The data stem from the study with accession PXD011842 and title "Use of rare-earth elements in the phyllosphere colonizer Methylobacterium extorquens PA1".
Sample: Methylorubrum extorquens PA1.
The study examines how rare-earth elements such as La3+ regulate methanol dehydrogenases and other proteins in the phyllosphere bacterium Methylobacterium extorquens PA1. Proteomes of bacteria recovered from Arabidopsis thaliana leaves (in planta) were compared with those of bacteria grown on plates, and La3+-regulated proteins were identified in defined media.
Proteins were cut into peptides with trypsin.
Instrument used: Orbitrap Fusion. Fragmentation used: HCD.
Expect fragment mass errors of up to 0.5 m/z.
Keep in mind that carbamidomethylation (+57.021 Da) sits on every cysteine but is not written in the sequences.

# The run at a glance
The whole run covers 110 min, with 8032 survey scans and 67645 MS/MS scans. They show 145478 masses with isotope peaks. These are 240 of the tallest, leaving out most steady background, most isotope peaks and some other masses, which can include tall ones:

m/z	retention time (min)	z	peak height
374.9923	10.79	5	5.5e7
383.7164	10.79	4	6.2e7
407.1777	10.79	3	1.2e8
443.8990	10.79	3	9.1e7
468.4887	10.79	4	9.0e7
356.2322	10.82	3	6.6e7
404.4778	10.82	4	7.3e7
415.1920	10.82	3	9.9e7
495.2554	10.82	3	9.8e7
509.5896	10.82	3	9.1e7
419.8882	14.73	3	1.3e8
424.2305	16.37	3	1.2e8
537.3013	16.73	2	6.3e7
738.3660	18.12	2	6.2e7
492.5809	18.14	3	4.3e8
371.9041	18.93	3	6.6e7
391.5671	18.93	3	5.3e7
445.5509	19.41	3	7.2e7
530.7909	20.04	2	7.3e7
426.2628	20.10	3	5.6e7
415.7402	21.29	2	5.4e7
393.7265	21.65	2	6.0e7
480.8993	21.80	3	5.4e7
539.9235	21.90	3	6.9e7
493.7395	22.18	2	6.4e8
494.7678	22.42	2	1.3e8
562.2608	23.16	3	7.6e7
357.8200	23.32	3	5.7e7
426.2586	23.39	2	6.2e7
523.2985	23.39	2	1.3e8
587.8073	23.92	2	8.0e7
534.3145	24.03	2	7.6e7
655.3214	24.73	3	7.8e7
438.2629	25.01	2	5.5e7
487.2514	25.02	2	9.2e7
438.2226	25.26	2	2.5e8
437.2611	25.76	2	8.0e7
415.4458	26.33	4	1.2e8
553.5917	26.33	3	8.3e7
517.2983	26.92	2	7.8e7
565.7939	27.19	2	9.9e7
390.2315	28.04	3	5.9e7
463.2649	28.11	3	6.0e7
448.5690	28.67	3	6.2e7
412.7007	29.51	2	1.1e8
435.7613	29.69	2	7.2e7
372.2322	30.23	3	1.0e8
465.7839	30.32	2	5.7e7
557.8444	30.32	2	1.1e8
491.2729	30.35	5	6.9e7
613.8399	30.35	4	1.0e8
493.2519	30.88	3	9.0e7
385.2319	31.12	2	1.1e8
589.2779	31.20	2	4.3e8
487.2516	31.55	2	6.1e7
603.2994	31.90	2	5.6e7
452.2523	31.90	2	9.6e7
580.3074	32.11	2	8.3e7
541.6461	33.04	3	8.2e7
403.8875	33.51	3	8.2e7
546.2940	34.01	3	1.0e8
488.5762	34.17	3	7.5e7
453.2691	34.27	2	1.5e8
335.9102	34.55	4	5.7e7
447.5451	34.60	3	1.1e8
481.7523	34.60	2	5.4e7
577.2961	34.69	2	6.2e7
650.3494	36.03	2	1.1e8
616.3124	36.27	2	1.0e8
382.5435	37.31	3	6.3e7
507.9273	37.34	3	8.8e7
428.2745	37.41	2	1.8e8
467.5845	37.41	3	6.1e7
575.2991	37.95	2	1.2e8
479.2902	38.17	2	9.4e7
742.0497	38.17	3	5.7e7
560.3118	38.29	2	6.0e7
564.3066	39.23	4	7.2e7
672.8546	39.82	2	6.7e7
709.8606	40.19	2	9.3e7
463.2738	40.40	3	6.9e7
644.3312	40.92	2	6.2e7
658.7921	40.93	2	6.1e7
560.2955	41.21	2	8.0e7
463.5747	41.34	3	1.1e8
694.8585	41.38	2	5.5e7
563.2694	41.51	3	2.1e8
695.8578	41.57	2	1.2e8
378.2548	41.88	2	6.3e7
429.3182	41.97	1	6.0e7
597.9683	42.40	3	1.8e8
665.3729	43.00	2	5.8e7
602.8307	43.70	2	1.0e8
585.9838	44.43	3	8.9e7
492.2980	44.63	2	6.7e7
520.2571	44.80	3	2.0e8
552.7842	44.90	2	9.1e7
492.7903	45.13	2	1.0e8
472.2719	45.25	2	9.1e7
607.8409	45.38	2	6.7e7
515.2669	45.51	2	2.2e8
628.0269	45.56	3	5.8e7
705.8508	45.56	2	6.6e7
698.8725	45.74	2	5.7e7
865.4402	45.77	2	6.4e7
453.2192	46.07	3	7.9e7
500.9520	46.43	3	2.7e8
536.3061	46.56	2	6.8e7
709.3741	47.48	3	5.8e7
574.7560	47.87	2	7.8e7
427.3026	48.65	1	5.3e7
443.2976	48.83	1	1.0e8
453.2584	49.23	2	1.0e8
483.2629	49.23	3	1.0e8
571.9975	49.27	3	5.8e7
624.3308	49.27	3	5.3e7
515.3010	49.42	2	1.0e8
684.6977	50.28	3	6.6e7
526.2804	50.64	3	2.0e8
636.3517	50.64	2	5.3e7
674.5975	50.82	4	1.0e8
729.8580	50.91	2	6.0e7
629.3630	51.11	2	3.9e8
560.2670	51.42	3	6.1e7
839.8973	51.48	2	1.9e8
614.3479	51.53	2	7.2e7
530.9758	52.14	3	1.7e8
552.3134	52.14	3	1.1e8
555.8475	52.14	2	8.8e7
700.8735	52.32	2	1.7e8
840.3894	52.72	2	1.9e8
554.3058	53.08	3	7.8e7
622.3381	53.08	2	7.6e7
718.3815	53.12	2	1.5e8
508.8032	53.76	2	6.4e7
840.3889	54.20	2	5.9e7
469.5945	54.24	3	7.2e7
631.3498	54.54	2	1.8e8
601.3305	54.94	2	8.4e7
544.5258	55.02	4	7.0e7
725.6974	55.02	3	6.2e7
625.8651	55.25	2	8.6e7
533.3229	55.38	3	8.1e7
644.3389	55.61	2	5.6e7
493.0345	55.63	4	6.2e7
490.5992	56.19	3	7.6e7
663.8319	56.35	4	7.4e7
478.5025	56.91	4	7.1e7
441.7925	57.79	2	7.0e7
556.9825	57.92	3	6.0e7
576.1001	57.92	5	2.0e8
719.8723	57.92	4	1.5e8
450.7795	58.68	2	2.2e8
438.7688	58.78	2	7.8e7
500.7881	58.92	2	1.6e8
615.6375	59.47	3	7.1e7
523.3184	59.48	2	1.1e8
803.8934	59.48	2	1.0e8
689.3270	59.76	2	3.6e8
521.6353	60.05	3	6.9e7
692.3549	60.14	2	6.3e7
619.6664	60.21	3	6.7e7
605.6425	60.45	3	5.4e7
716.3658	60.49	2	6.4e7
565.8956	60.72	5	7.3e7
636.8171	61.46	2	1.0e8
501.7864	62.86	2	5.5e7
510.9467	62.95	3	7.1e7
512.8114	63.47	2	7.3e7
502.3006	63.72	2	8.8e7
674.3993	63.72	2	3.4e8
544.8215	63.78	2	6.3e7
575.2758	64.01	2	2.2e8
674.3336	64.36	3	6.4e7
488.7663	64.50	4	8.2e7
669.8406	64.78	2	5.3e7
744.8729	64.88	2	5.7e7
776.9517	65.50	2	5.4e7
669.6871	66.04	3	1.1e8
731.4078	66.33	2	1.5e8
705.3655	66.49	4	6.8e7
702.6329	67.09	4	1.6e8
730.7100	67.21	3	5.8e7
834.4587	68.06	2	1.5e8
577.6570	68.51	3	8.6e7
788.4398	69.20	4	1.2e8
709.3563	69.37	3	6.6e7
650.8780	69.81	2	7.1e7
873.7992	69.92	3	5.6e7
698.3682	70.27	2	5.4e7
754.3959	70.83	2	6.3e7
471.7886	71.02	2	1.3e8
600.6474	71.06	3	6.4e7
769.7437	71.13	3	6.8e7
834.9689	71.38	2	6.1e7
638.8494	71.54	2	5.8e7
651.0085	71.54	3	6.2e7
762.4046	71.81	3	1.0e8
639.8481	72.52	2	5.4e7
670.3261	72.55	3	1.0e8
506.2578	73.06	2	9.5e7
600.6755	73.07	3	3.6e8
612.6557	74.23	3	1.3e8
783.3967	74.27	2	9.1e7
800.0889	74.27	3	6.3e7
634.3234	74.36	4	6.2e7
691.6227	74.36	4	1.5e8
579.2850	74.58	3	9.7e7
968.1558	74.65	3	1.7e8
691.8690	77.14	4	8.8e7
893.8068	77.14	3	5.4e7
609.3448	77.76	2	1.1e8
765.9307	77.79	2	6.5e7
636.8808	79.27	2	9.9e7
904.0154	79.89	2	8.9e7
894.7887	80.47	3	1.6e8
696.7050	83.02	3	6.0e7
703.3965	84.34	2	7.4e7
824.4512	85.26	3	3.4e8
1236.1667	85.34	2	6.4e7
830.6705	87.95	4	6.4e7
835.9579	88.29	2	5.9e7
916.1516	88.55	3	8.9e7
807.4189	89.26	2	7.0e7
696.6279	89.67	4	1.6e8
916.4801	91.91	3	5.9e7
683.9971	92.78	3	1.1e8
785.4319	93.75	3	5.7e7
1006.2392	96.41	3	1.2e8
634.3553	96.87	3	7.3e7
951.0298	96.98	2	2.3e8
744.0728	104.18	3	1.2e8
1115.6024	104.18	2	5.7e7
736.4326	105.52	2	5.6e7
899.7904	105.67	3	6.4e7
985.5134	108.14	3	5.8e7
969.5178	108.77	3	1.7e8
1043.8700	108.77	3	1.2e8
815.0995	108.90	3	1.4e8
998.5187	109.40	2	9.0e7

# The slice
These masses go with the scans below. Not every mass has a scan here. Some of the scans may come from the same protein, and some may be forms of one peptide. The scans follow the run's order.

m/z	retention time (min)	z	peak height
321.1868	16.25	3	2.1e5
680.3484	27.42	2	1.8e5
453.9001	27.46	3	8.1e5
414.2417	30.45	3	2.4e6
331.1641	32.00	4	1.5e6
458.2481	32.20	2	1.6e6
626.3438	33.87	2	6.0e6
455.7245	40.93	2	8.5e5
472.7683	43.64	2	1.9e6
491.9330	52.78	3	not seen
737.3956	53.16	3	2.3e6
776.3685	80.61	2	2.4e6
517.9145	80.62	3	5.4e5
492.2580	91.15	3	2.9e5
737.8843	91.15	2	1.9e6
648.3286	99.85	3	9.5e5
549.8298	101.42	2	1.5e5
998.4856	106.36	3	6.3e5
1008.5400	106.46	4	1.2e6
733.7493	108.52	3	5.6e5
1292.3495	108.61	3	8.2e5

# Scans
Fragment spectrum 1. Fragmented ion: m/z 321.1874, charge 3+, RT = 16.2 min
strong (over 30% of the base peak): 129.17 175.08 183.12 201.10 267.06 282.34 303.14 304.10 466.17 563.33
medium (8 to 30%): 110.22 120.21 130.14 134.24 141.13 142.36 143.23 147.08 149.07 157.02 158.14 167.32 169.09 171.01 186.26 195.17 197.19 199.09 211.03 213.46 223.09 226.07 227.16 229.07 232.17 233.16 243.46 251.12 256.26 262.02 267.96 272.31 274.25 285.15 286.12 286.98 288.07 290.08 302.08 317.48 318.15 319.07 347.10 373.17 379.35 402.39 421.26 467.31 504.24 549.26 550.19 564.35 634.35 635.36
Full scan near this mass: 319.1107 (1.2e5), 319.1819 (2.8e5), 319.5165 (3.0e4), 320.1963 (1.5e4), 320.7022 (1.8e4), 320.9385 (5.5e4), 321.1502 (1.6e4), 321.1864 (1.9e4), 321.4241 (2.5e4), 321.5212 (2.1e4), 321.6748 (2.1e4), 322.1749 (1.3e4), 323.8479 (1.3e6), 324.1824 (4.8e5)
Potential peptides:
- VEVAPYKR [0.99]
Source protein: Cysteine--tRNA ligase (cysS, A0AAX3WHI1, Methylorubrum extorquens)
Assigned peaks: 175.08 y1; 303.14 y2; 466.17 y3; 563.33 y4; 282.34 y4^2; 634.35 y5; 229.07 b2; 285.15 y2-18; 286.12 y2-17; 211.03 b2-18; 201.10 a2; 467.31 y3 M+1; 564.35 y4 M+1

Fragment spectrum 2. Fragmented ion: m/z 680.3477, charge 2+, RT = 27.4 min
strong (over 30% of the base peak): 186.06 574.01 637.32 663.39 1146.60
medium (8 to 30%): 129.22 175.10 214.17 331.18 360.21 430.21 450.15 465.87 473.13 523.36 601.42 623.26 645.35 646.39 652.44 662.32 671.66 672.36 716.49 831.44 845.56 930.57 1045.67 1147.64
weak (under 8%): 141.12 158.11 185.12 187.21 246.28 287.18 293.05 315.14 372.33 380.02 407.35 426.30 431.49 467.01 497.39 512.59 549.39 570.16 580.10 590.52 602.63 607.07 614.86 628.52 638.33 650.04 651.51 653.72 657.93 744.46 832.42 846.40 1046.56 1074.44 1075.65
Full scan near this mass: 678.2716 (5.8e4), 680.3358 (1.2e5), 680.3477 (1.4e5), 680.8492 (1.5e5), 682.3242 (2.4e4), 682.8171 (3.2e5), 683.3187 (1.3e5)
Potential peptides:
- NVTDVDDKINAR [0.99]
Source protein: Cysteine--tRNA ligase (cysS, A0AAX3WHI1, Methylorubrum extorquens)
Assigned peaks: 175.10 y1; 246.28 y2; 360.21 y3; 601.42 y5; 716.49 y6; 831.44 y7; 930.57 y8; 465.87 y8^2; 1045.67 y9; 523.36 y9^2; 1146.60 y10; 574.01 y10^2; 623.26 y11^2; 214.17 b2; 315.14 b3; 430.21 b4; 158.11 y1-17; 186.06 a2; 287.18 a3; 671.66 precursor-18^2; 832.42 y7 M+1; 1046.56 y9 M+1; 1147.64 y10 M+1

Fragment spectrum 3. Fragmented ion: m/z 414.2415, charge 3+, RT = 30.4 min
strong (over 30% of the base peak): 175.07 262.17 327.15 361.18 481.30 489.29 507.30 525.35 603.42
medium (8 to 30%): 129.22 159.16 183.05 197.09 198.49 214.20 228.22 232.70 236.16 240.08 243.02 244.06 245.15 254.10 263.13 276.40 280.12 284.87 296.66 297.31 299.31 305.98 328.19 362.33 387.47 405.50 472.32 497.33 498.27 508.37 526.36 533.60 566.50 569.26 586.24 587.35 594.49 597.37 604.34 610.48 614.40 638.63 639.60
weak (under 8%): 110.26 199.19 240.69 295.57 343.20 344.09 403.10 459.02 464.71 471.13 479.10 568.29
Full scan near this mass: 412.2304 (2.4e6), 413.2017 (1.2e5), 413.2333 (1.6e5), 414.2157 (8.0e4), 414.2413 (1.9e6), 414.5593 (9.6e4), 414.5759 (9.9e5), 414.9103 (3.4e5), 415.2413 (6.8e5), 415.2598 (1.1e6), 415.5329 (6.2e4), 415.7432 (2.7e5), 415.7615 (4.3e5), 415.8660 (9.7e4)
Potential peptides:
- GRLPTINQVSR [0.99]
Source protein: Phosphoenolpyruvate carboxylase (ppc, A0A1S1P929, Methylorubrum extorquens)
Assigned peaks: 175.07 y1; 262.17 y2; 361.18 y3; 489.29 y4; 603.42 y5; 214.20 b2; 327.15 b3; 525.35 b5; 343.20 y3-18; 197.09 b2-17; 481.30 b9-18^2; 299.31 a3; 245.15 y2-17 or y4^2; 362.33 y3 M+1; 526.36 b5 M+1; 604.34 y5 M+1

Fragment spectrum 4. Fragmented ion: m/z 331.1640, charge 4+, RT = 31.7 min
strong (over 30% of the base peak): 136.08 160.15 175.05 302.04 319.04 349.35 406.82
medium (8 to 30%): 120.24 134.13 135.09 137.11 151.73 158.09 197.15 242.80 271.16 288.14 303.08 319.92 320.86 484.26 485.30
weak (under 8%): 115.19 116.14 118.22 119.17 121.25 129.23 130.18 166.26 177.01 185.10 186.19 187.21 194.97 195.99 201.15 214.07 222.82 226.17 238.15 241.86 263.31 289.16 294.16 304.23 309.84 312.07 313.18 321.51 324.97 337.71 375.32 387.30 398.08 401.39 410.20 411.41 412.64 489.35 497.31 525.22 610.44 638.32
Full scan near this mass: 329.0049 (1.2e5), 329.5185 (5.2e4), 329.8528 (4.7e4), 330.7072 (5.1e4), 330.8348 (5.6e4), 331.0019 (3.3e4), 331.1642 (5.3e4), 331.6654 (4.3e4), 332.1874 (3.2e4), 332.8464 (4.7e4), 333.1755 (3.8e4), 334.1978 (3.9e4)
Potential peptides: none found

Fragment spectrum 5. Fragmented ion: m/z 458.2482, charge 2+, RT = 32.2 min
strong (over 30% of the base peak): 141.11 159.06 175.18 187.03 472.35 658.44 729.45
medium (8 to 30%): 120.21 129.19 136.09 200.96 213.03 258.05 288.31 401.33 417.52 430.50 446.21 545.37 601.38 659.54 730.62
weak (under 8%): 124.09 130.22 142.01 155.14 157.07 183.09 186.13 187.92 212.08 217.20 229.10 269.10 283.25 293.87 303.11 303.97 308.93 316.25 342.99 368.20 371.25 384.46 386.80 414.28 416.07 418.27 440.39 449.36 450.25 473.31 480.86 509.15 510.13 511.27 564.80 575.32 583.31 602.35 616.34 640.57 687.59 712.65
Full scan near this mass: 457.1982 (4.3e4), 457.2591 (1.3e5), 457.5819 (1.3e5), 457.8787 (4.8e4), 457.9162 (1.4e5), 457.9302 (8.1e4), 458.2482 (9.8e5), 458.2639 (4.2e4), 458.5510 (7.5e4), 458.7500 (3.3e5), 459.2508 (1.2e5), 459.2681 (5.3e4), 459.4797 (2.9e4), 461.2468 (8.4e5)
Potential peptides:
- GEAGEALLR [0.99]
Source protein: Phosphoenolpyruvate carboxylase (ppc, A0A1S1P929, Methylorubrum extorquens)
Assigned peaks: 175.18 y1; 288.31 y2; 401.33 y3; 472.35 y4; 601.38 y5; 658.44 y6; 729.45 y7; 187.03 b2; 258.05 b3; 583.31 y5-18; 159.06 a2; 473.31 y4 M+1; 602.35 y5 M+1; 659.54 y6 M+1; 730.62 y7 M+1

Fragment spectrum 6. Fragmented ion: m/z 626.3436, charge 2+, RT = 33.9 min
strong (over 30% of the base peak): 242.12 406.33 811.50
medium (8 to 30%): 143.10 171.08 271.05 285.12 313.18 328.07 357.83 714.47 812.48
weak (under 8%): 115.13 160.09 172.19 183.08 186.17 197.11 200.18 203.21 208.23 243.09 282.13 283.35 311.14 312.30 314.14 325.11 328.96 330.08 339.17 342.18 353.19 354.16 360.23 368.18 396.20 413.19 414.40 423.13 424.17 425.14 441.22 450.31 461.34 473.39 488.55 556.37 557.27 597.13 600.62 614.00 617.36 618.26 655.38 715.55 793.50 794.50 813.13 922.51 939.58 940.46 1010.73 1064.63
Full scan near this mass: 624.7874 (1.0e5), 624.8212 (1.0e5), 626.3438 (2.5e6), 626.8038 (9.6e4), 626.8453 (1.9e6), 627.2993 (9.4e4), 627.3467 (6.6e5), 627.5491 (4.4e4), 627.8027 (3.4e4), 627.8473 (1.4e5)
Potential peptides:
- GIAAQPPGSIQGR [0.99]
Source protein: Phosphoenolpyruvate carboxylase (ppc, A0A1S1P929, Methylorubrum extorquens)
Assigned peaks: 360.23 y3; 714.47 y7; 357.83 y7^2; 811.50 y8; 406.33 y8^2; 939.58 y9; 171.08 b2; 242.12 b3; 313.18 b4; 441.22 b5; 793.50 y8-18; 461.34 y9-18^2; 424.17 b5-17; 143.10 a2; 285.12 a4; 413.19 a5; 425.14 b5-17 M+1; 715.55 y7 M+1; 812.48 y8 M+1; 940.46 y9 M+1

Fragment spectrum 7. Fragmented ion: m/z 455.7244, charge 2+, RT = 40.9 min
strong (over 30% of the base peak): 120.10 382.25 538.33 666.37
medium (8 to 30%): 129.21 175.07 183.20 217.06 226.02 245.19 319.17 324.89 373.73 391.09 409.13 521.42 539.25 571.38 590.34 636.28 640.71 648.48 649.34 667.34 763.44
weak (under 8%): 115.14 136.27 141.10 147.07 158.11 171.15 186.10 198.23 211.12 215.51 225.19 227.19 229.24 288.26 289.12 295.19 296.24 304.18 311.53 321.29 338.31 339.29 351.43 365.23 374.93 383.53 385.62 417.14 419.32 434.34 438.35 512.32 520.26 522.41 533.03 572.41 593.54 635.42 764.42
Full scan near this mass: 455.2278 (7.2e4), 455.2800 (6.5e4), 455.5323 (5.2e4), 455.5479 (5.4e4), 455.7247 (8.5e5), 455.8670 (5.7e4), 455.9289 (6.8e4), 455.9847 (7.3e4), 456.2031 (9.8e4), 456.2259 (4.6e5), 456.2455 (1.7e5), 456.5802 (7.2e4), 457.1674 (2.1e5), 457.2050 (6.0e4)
Potential peptides:
- FPQFSER [0.95]
Source protein: Phosphoenolpyruvate carboxylase (ppc, A0A1S1P929, Methylorubrum extorquens)
Assigned peaks: 175.07 y1; 304.18 y2; 538.33 y4; 666.37 y5; 763.44 y6; 382.25 y6^2; 245.19 b2; 158.11 y1-17; 649.34 y5-17; 324.89 y5-18^2; 590.34 b5-17; 217.06 a2; 539.25 y4 M+1; 667.34 y5 M+1; 764.42 y6 M+1

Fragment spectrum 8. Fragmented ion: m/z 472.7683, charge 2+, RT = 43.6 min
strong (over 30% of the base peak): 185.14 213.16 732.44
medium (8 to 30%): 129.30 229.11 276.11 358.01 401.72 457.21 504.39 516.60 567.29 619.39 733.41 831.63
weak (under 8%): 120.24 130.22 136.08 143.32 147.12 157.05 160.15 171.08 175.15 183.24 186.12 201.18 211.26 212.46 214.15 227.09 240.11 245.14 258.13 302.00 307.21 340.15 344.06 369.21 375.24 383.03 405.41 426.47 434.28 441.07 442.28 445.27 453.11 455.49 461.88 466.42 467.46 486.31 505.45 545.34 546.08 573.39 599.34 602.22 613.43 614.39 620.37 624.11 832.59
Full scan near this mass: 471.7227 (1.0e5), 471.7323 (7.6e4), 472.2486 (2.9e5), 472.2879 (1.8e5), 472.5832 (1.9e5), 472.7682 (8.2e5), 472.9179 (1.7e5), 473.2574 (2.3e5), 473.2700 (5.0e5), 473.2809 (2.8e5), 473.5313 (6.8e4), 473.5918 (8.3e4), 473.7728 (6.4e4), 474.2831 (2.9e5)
Potential peptides:
- LVLDEVEK [0.99]
Source protein: Phosphoenolpyruvate carboxylase (ppc, A0A1S1P929, Methylorubrum extorquens)
Assigned peaks: 147.12 y1; 276.11 y2; 375.24 y3; 504.39 y4; 619.39 y5; 732.44 y6; 831.63 y7; 213.16 b2; 129.30 y1-18; 258.13 y2-18; 486.31 y4-18; 185.14 a2; 505.45 y4 M+1; 620.37 y5 M+1; 733.41 y6 M+1; 832.59 y7 M+1

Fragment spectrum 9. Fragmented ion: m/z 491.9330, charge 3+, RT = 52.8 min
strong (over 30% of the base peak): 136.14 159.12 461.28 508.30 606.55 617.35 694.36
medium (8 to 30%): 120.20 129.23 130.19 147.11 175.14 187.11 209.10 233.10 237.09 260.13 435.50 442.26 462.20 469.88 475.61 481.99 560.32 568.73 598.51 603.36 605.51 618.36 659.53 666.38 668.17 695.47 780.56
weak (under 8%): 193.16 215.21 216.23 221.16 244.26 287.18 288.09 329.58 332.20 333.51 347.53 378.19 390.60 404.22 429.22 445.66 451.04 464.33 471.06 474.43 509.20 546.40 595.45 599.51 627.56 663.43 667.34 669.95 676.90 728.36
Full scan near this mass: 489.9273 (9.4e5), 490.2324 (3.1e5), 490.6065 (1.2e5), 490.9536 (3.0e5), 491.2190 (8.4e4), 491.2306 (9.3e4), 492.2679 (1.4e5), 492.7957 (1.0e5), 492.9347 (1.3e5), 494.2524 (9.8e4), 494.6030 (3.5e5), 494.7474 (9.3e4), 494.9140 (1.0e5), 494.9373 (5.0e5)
Potential peptides:
- HVITGWYGVGSGLK [0.99]
Source protein: Phosphoenolpyruvate carboxylase (ppc, A0A1S1P929, Methylorubrum extorquens)
Assigned peaks: 147.11 y1; 260.13 y2; 404.22 y4; 461.28 y5; 560.32 y6; 617.35 y7; 780.56 y8; 237.09 b2; 508.30 b5; 694.36 b6; 429.22 b7^2; 332.20 b3-18; 209.10 a2; 666.38 a6; 136.14 Y immonium; 159.12 W immonium; 462.20 y5 M+1; 509.20 b5 M+1; 618.36 y7 M+1; 695.47 b6 M+1

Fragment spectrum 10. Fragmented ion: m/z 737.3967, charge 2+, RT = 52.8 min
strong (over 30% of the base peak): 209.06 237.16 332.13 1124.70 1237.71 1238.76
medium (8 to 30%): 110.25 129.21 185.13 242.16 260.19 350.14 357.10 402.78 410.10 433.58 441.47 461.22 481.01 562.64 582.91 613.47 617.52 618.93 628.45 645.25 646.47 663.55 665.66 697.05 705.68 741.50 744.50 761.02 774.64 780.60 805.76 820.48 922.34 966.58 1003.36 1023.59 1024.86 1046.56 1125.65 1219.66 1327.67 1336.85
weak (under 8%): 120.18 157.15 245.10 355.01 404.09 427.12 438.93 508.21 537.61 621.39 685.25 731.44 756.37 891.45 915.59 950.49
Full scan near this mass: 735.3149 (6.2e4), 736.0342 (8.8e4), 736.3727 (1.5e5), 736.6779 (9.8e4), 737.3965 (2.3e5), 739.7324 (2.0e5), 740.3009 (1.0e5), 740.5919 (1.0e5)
Same neutral mass as scan 9, at another charge and at about the same time. Recurring here: scan 9's b2, b5, y2, y4, y5, y7 and y8.
Potential peptides:
- HVITGWYGVGSGLK [0.99]
Source protein: Phosphoenolpyruvate carboxylase (ppc, A0A1S1P929, Methylorubrum extorquens)
Assigned peaks: 260.19 y2; 404.09 y4; 461.22 y5; 617.52 y7; 780.60 y8; 966.58 y9; 1023.59 y10; 1124.70 y11; 1237.71 y12; 1336.85 y13; 237.16 b2; 350.14 b3; 508.21 b5; 1327.67 b13; 129.21 y1-18; 242.16 y2-18; 1219.66 y12-18; 332.13 b3-18; 209.06 a2; 1125.65 y11 M+1; 1238.76 y12 M+1

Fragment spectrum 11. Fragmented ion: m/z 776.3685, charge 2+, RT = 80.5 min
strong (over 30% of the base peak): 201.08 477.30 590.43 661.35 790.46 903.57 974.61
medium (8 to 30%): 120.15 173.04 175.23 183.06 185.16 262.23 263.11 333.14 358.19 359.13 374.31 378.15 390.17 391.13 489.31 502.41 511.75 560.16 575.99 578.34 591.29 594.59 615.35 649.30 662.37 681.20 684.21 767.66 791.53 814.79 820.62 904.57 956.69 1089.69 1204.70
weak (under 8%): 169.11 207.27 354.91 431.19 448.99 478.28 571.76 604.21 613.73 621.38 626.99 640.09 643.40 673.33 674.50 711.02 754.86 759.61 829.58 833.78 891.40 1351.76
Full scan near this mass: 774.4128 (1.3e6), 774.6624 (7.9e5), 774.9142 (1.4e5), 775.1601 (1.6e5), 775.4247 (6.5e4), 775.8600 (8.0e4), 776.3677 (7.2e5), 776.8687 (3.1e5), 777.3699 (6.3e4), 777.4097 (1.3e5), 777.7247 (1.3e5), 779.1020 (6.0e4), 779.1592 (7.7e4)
Potential peptides:
- AEFDDALEALSGASR [0.99]
Source protein: Phosphoenolpyruvate carboxylase (ppc, A0A1S1P929, Methylorubrum extorquens)
Assigned peaks: 175.23 y1; 262.23 y2; 333.14 y3; 390.17 y4; 477.30 y5; 590.43 y6; 661.35 y7; 790.46 y8; 903.57 y9; 974.61 y10; 1089.69 y11; 1204.70 y12; 1351.76 y13; 201.08 b2; 578.34 b5; 649.30 b6; 891.40 b8; 643.40 y7-18; 183.06 b2-18; 560.16 b5-18; 173.04 a2; 621.38 a6; 767.66 precursor-18^2; 120.15 F immonium; 478.28 y5 M+1; 591.29 y6 M+1; 662.37 y7 M+1; 791.53 y8 M+1; 904.57 y9 M+1

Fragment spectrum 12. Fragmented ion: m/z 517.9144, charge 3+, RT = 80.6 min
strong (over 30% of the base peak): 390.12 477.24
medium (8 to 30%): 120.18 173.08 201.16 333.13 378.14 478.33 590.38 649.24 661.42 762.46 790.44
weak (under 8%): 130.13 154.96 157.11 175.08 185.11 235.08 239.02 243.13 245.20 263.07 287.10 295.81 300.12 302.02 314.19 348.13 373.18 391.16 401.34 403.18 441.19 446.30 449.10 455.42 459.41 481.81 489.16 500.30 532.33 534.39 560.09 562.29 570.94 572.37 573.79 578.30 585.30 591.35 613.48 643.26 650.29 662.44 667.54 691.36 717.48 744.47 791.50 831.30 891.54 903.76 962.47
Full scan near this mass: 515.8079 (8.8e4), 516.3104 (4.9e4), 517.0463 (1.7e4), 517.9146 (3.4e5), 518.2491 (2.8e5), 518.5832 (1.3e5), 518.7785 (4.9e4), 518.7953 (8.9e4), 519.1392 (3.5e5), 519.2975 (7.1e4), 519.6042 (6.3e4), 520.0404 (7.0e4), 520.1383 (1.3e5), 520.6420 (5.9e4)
The same neutral mass as scan 11, in a different charge state and at about the same time. Recurring here: that scan's b8, y1, y3, y4, y5, y6, y7 and y8.
Potential peptides:
- AEFDDALEALSGASR [0.99]
Source protein: Phosphoenolpyruvate carboxylase (ppc, A0A1S1P929, Methylorubrum extorquens)
Assigned peaks: 175.08 y1; 333.13 y3; 390.12 y4; 477.24 y5; 590.38 y6; 661.42 y7; 790.44 y8; 201.16 b2; 348.13 b3; 578.30 b5; 649.24 b6; 762.46 b7; 891.54 b8; 962.47 b9; 157.11 y1-18; 245.20 y2-17; 572.37 y6-18; 173.08 a2; 120.18 F immonium; 391.16 y4 M+1; 478.33 y5 M+1; 591.35 y6 M+1; 650.29 b6 M+1; 662.44 y7 M+1; 791.50 y8 M+1

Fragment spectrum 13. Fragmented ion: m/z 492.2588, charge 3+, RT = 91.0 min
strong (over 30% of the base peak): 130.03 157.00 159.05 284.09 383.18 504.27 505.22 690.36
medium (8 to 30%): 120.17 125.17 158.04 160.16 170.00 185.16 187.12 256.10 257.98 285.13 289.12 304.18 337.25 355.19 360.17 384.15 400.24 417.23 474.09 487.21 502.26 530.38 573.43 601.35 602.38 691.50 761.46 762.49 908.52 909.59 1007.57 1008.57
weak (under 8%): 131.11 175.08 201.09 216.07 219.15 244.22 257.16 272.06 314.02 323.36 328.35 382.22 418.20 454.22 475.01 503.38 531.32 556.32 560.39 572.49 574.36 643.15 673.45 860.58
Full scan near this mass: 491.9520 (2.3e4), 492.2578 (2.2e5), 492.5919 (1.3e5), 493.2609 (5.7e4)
Potential peptides:
- AIPWVFAWSQNR [0.99]
Source protein: Phosphoenolpyruvate carboxylase (ppc, A0A1S1P929, Methylorubrum extorquens)
Assigned peaks: 175.08 y1; 289.12 y2; 417.23 y3; 504.27 y4; 690.36 y5; 761.46 y6; 908.52 y7; 1007.57 y8; 185.16 b2; 400.24 y3-17; 487.21 y4-17; 120.17 F immonium; 159.05 W immonium; 418.20 y3 M+1; 505.22 y4 M+1; 691.50 y5 M+1; 762.49 y6 M+1; 909.59 y7 M+1; 1008.57 y8 M+1

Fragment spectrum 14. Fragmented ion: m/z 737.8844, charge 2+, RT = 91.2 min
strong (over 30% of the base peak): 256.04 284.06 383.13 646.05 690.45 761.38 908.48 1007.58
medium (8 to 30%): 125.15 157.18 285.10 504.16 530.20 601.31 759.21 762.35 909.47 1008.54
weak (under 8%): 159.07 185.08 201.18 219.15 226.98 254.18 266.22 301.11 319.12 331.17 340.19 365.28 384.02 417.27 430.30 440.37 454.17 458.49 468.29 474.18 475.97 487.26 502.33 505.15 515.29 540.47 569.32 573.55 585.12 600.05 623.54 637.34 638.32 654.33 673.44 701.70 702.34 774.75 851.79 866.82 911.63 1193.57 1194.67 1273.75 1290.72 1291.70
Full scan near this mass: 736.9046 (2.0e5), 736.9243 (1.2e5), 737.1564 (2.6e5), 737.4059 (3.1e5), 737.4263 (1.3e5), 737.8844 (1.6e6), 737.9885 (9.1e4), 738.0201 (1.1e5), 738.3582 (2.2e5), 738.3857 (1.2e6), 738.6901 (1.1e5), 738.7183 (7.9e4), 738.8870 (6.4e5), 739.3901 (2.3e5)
The same neutral mass as scan 13, in a different charge state and at about the same time. Shared peaks include scan 13's b2, y3, y5, y6, y7 and y8.
Potential peptides:
- AIPWVFAWSQNR [0.99]
Source protein: Phosphoenolpyruvate carboxylase (ppc, A0A1S1P929, Methylorubrum extorquens)
Assigned peaks: 417.27 y3; 690.45 y5; 761.38 y6; 908.48 y7; 1007.58 y8; 1193.57 y9; 1290.72 y10; 646.05 y10^2; 702.34 y11^2; 185.08 b2; 468.29 b4; 487.26 y4-17; 254.18 a3; 440.37 a4; 157.18 a2 or y1-18; 504.16 y4 or y8^2; 159.07 W immonium; 762.35 y6 M+1; 909.47 y7 M+1; 1008.54 y8 M+1; 1291.70 y10 M+1

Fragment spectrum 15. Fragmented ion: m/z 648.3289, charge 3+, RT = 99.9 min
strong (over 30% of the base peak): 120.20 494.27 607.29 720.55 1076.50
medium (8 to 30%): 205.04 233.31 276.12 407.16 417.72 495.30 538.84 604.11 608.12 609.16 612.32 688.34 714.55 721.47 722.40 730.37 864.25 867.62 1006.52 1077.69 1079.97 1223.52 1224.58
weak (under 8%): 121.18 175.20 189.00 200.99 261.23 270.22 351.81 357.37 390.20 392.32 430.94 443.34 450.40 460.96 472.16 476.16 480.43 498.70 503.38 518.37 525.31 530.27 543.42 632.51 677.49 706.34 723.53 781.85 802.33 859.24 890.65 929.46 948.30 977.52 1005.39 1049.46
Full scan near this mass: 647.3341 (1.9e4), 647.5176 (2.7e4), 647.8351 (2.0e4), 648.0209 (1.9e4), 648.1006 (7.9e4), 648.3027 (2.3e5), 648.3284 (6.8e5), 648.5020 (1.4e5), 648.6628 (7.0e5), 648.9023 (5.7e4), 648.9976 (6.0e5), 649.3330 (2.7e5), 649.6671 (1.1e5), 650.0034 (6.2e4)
Potential peptides:
- DTLDREAFGAFILSMTR [0.99]
Source protein: Phosphoenolpyruvate carboxylase (ppc, A0A1S1P929, Methylorubrum extorquens)
Assigned peaks: 175.20 y1; 276.12 y2; 407.16 y3; 494.27 y4; 607.29 y5; 720.55 y6; 867.62 y7; 864.25 y15^2; 730.37 b6; 948.30 b8; 1005.39 b9; 503.38 b9^2; 1076.50 b10; 1223.52 b11; 612.32 b11^2; 390.20 y3-17; 476.16 y4-18; 189.00 a2; 538.84 b10^2 or y14^3; 120.20 F immonium; 495.30 y4 M+1; 608.12 y5 M+1; 721.47 y6 M+1; 1077.69 b10 M+1; 1224.58 b11 M+1

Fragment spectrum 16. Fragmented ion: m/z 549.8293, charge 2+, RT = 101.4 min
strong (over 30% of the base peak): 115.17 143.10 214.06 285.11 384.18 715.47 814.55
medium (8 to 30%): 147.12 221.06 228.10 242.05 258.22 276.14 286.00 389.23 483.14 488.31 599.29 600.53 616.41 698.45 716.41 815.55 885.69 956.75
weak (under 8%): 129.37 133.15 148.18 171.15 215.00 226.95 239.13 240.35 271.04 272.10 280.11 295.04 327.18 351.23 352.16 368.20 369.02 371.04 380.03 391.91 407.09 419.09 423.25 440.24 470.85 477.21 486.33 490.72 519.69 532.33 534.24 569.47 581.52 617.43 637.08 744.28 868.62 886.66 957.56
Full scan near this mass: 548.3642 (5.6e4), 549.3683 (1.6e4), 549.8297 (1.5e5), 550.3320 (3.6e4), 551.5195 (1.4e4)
Potential peptides:
- [Carbamyl]-VAAVVQVLEK [0.90]
Source protein: Uncharacterized protein (TK0001_4725, A0A2N9AVP1, Methylorubrum extorquens)
Assigned peaks: 147.12 y1; 276.14 y2; 389.23 y3; 488.31 y4; 616.41 y5; 715.47 y6; 814.55 y7; 885.69 y8; 956.75 y9; 143.10 b1; 214.06 b2; 285.11 b3; 384.18 b4; 258.22 y2-18; 599.29 y5-17; 698.45 y6-17; 868.62 y8-17; 115.17 a1; 617.43 y5 M+1; 716.41 y6 M+1; 815.55 y7 M+1; 886.66 y8 M+1; 957.56 y9 M+1

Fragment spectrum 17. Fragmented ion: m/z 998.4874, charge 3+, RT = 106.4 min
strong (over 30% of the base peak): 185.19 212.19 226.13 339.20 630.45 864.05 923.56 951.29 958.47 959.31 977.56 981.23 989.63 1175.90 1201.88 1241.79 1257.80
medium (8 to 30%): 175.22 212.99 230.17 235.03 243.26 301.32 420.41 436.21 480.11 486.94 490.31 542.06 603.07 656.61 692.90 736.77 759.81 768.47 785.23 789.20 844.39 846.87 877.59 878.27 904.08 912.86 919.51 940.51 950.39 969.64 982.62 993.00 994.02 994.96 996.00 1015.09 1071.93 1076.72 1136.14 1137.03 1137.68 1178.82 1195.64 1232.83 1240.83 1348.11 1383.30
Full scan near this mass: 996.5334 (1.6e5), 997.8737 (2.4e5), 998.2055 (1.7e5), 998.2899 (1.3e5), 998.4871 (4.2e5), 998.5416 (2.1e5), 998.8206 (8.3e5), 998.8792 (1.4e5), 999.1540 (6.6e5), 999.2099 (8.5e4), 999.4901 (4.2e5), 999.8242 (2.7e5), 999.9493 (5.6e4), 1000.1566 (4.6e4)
Potential peptides:
- GTAAYQMELLAASVFEHALLSEGNGNGSR [0.90]
Source protein: Phosphoenolpyruvate carboxylase (ppc, A0A1S1P929, Methylorubrum extorquens)
Assigned peaks: 175.22 y1; 490.31 y5; 877.59 y9; 656.61 y13^2; 958.47 y19^2; 1015.09 y20^2; 1071.93 y21^2; 1136.14 y22^2; 1201.88 y23^2; 230.17 b3; 1195.64 b23^2; 212.19 b3-18; 768.47 b15-18^2; 436.21 a5; 844.39 y16^2 or y24^3

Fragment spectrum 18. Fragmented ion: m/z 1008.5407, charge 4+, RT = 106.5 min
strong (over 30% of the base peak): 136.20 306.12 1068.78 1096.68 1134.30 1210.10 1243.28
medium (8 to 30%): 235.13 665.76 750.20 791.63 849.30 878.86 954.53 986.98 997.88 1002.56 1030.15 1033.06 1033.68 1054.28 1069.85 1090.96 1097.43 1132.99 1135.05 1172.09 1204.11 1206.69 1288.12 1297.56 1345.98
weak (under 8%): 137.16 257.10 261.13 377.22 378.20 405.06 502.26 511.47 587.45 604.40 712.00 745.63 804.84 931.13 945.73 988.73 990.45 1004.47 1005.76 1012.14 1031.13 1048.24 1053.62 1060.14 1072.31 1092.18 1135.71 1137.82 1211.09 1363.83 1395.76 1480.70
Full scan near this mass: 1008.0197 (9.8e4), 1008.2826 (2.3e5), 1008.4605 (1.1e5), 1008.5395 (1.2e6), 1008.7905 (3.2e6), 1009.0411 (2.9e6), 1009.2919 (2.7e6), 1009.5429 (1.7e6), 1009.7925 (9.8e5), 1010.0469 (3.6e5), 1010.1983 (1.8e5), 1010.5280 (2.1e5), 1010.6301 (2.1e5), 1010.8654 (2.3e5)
Potential peptides:
- AAYVNLLQAEGLVDYFQAASPLDEISLLNIGSRPARR [0.99]
Source protein: Phosphoenolpyruvate carboxylase (ppc, A0A1S1P929, Methylorubrum extorquens)
Assigned peaks: 791.63 y14^2; 849.30 y15^2; 954.53 y17^2; 997.88 y18^2; 665.76 y18^3; 1033.06 y19^2; 1068.78 y20^2; 1132.99 y21^2; 1288.12 y23^2; 986.98 y27^3; 1030.15 y28^3; 1096.68 y30^3; 1134.30 y31^3; 1210.10 y33^3; 306.12 b3; 405.06 b4; 745.63 b7; 988.73 y18-18^2; 502.26 b5-17; 1054.28 b20-18^2; 377.22 a4; 604.40 a6; 136.20 Y immonium

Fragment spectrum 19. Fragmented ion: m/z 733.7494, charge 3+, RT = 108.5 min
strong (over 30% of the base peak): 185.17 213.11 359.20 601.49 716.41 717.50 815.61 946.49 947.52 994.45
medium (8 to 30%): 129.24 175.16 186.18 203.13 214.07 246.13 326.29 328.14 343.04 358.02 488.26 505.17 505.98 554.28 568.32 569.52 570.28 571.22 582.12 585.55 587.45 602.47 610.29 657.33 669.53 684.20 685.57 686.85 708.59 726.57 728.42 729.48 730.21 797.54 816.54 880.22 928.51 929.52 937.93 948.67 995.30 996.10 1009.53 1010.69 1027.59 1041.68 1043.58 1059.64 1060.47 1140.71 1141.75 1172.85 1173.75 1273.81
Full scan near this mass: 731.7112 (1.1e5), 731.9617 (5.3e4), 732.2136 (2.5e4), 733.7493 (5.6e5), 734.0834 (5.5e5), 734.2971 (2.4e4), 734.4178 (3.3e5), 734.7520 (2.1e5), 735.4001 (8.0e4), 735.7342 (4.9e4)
Potential peptides:
- LVLDEVEKTLLMVDLEIAR [0.99]
Source protein: Phosphoenolpyruvate carboxylase (ppc, A0A1S1P929, Methylorubrum extorquens)
Assigned peaks: 175.16 y1; 246.13 y2; 359.20 y3; 488.26 y4; 601.49 y5; 716.41 y6; 946.49 y8; 1059.64 y9; 1172.85 y10; 1273.81 y11; 880.22 y15^2; 937.93 y16^2; 994.45 y17^2; 1043.58 y18^2; 213.11 b2; 326.29 b3; 570.28 b5; 669.53 b6; 1027.59 b9; 1140.71 b10; 797.54 y7-18; 929.52 y8-17; 185.17 a2; 815.61 y7 or y14^2; 928.51 y8-18 or y16-18^2; 602.47 y5 M+1; 717.50 y6 M+1; 1141.75 b10 M+1

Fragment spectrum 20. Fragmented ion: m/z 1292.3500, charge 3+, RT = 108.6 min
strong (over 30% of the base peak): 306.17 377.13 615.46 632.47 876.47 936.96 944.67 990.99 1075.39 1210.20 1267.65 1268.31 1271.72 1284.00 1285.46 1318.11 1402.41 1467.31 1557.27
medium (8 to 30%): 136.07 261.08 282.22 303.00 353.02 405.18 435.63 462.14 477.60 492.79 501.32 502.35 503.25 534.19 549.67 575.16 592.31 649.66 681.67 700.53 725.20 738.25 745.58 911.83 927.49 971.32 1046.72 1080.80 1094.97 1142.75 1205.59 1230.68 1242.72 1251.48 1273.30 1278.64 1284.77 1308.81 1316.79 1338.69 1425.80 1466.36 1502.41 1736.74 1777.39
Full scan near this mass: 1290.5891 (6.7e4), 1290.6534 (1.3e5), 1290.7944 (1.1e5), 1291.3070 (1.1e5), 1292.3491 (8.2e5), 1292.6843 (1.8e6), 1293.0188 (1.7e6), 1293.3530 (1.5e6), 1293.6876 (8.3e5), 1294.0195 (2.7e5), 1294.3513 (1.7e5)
Relative to scan 18, this peptide measures about 156.11 Da lighter. Shared peaks include scan 18's b3, b4 and b7. Shifted by that mass, divided by the ion's charge: scan 18's y17^2 to 876.47 (y16^2 here), y20^2 to 990.99 (y19^2 here).
Potential peptides:
- AAYVNLLQAEGLVDYFQAASPLDEISLLNIGSRPAR [0.90]
Source protein: Phosphoenolpyruvate carboxylase (ppc, A0A1S1P929, Methylorubrum extorquens)
Assigned peaks: 1425.80 y13; 876.47 y16^2; 990.99 y19^2; 1267.65 y23^2; 1316.79 y24^2; 1466.36 y27^2; 306.17 b3; 405.18 b4; 632.47 b6; 745.58 b7; 944.67 b9; 501.32 b5-18; 502.35 b5-17; 615.46 b6-17; 136.07 Y immonium

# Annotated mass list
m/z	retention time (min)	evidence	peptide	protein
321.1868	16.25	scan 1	VEVAPYKR	cysS
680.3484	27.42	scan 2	NVTDVDDKINAR	cysS
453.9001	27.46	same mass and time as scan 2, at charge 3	NVTDVDDKINAR	cysS
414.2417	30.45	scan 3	GRLPTINQVSR	ppc
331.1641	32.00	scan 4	unknown	-
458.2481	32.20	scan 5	GEAGEALLR	ppc
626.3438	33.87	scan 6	GIAAQPPGSIQGR	ppc
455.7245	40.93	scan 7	FPQFSER	ppc
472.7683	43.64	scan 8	LVLDEVEK	ppc
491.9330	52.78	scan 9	HVITGWYGVGSGLK	ppc
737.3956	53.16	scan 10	HVITGWYGVGSGLK	ppc
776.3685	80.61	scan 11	AEFDDALEALSGASR	ppc
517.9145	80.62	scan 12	AEFDDALEALSGASR	ppc
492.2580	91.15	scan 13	AIPWVFAWSQNR	ppc
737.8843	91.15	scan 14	AIPWVFAWSQNR	ppc
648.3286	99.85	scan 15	DTLDREAFGAFILSMTR	ppc
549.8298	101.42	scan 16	[Carbamyl]-VAAVVQVLEK	Uncharacterized protein (A0A2N9AVP1)
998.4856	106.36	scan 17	GTAAYQMELLAASVFEHALLSEGNGNGSR	ppc
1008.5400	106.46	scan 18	AAYVNLLQAEGLVDYFQAASPLDEISLLNIGSRPARR	ppc
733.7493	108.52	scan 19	LVLDEVEKTLLMVDLEIAR	ppc
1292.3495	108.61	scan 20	AAYVNLLQAEGLVDYFQAASPLDEISLLNIGSRPAR	ppc

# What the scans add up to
- Scans 1 and 2: 2 peptides of Cysteine--tRNA ligase (cysS, A0AAX3WHI1, Methylorubrum extorquens). These scans cover residues 71-82 and 184-191 of its 462 residues.
- Scans 3, 5, 6, 7, 8, 9, 10, 11, 12, 13, 14, 15, 17, 18, 19 and 20: 13 peptides of Phosphoenolpyruvate carboxylase (ppc, A0A1S1P929, Methylorubrum extorquens). These scans cover residues 486-502, 630-642, 660-740, 751-776, 783-791, 802-820, 863-869 and 872-882 of its 922 residues.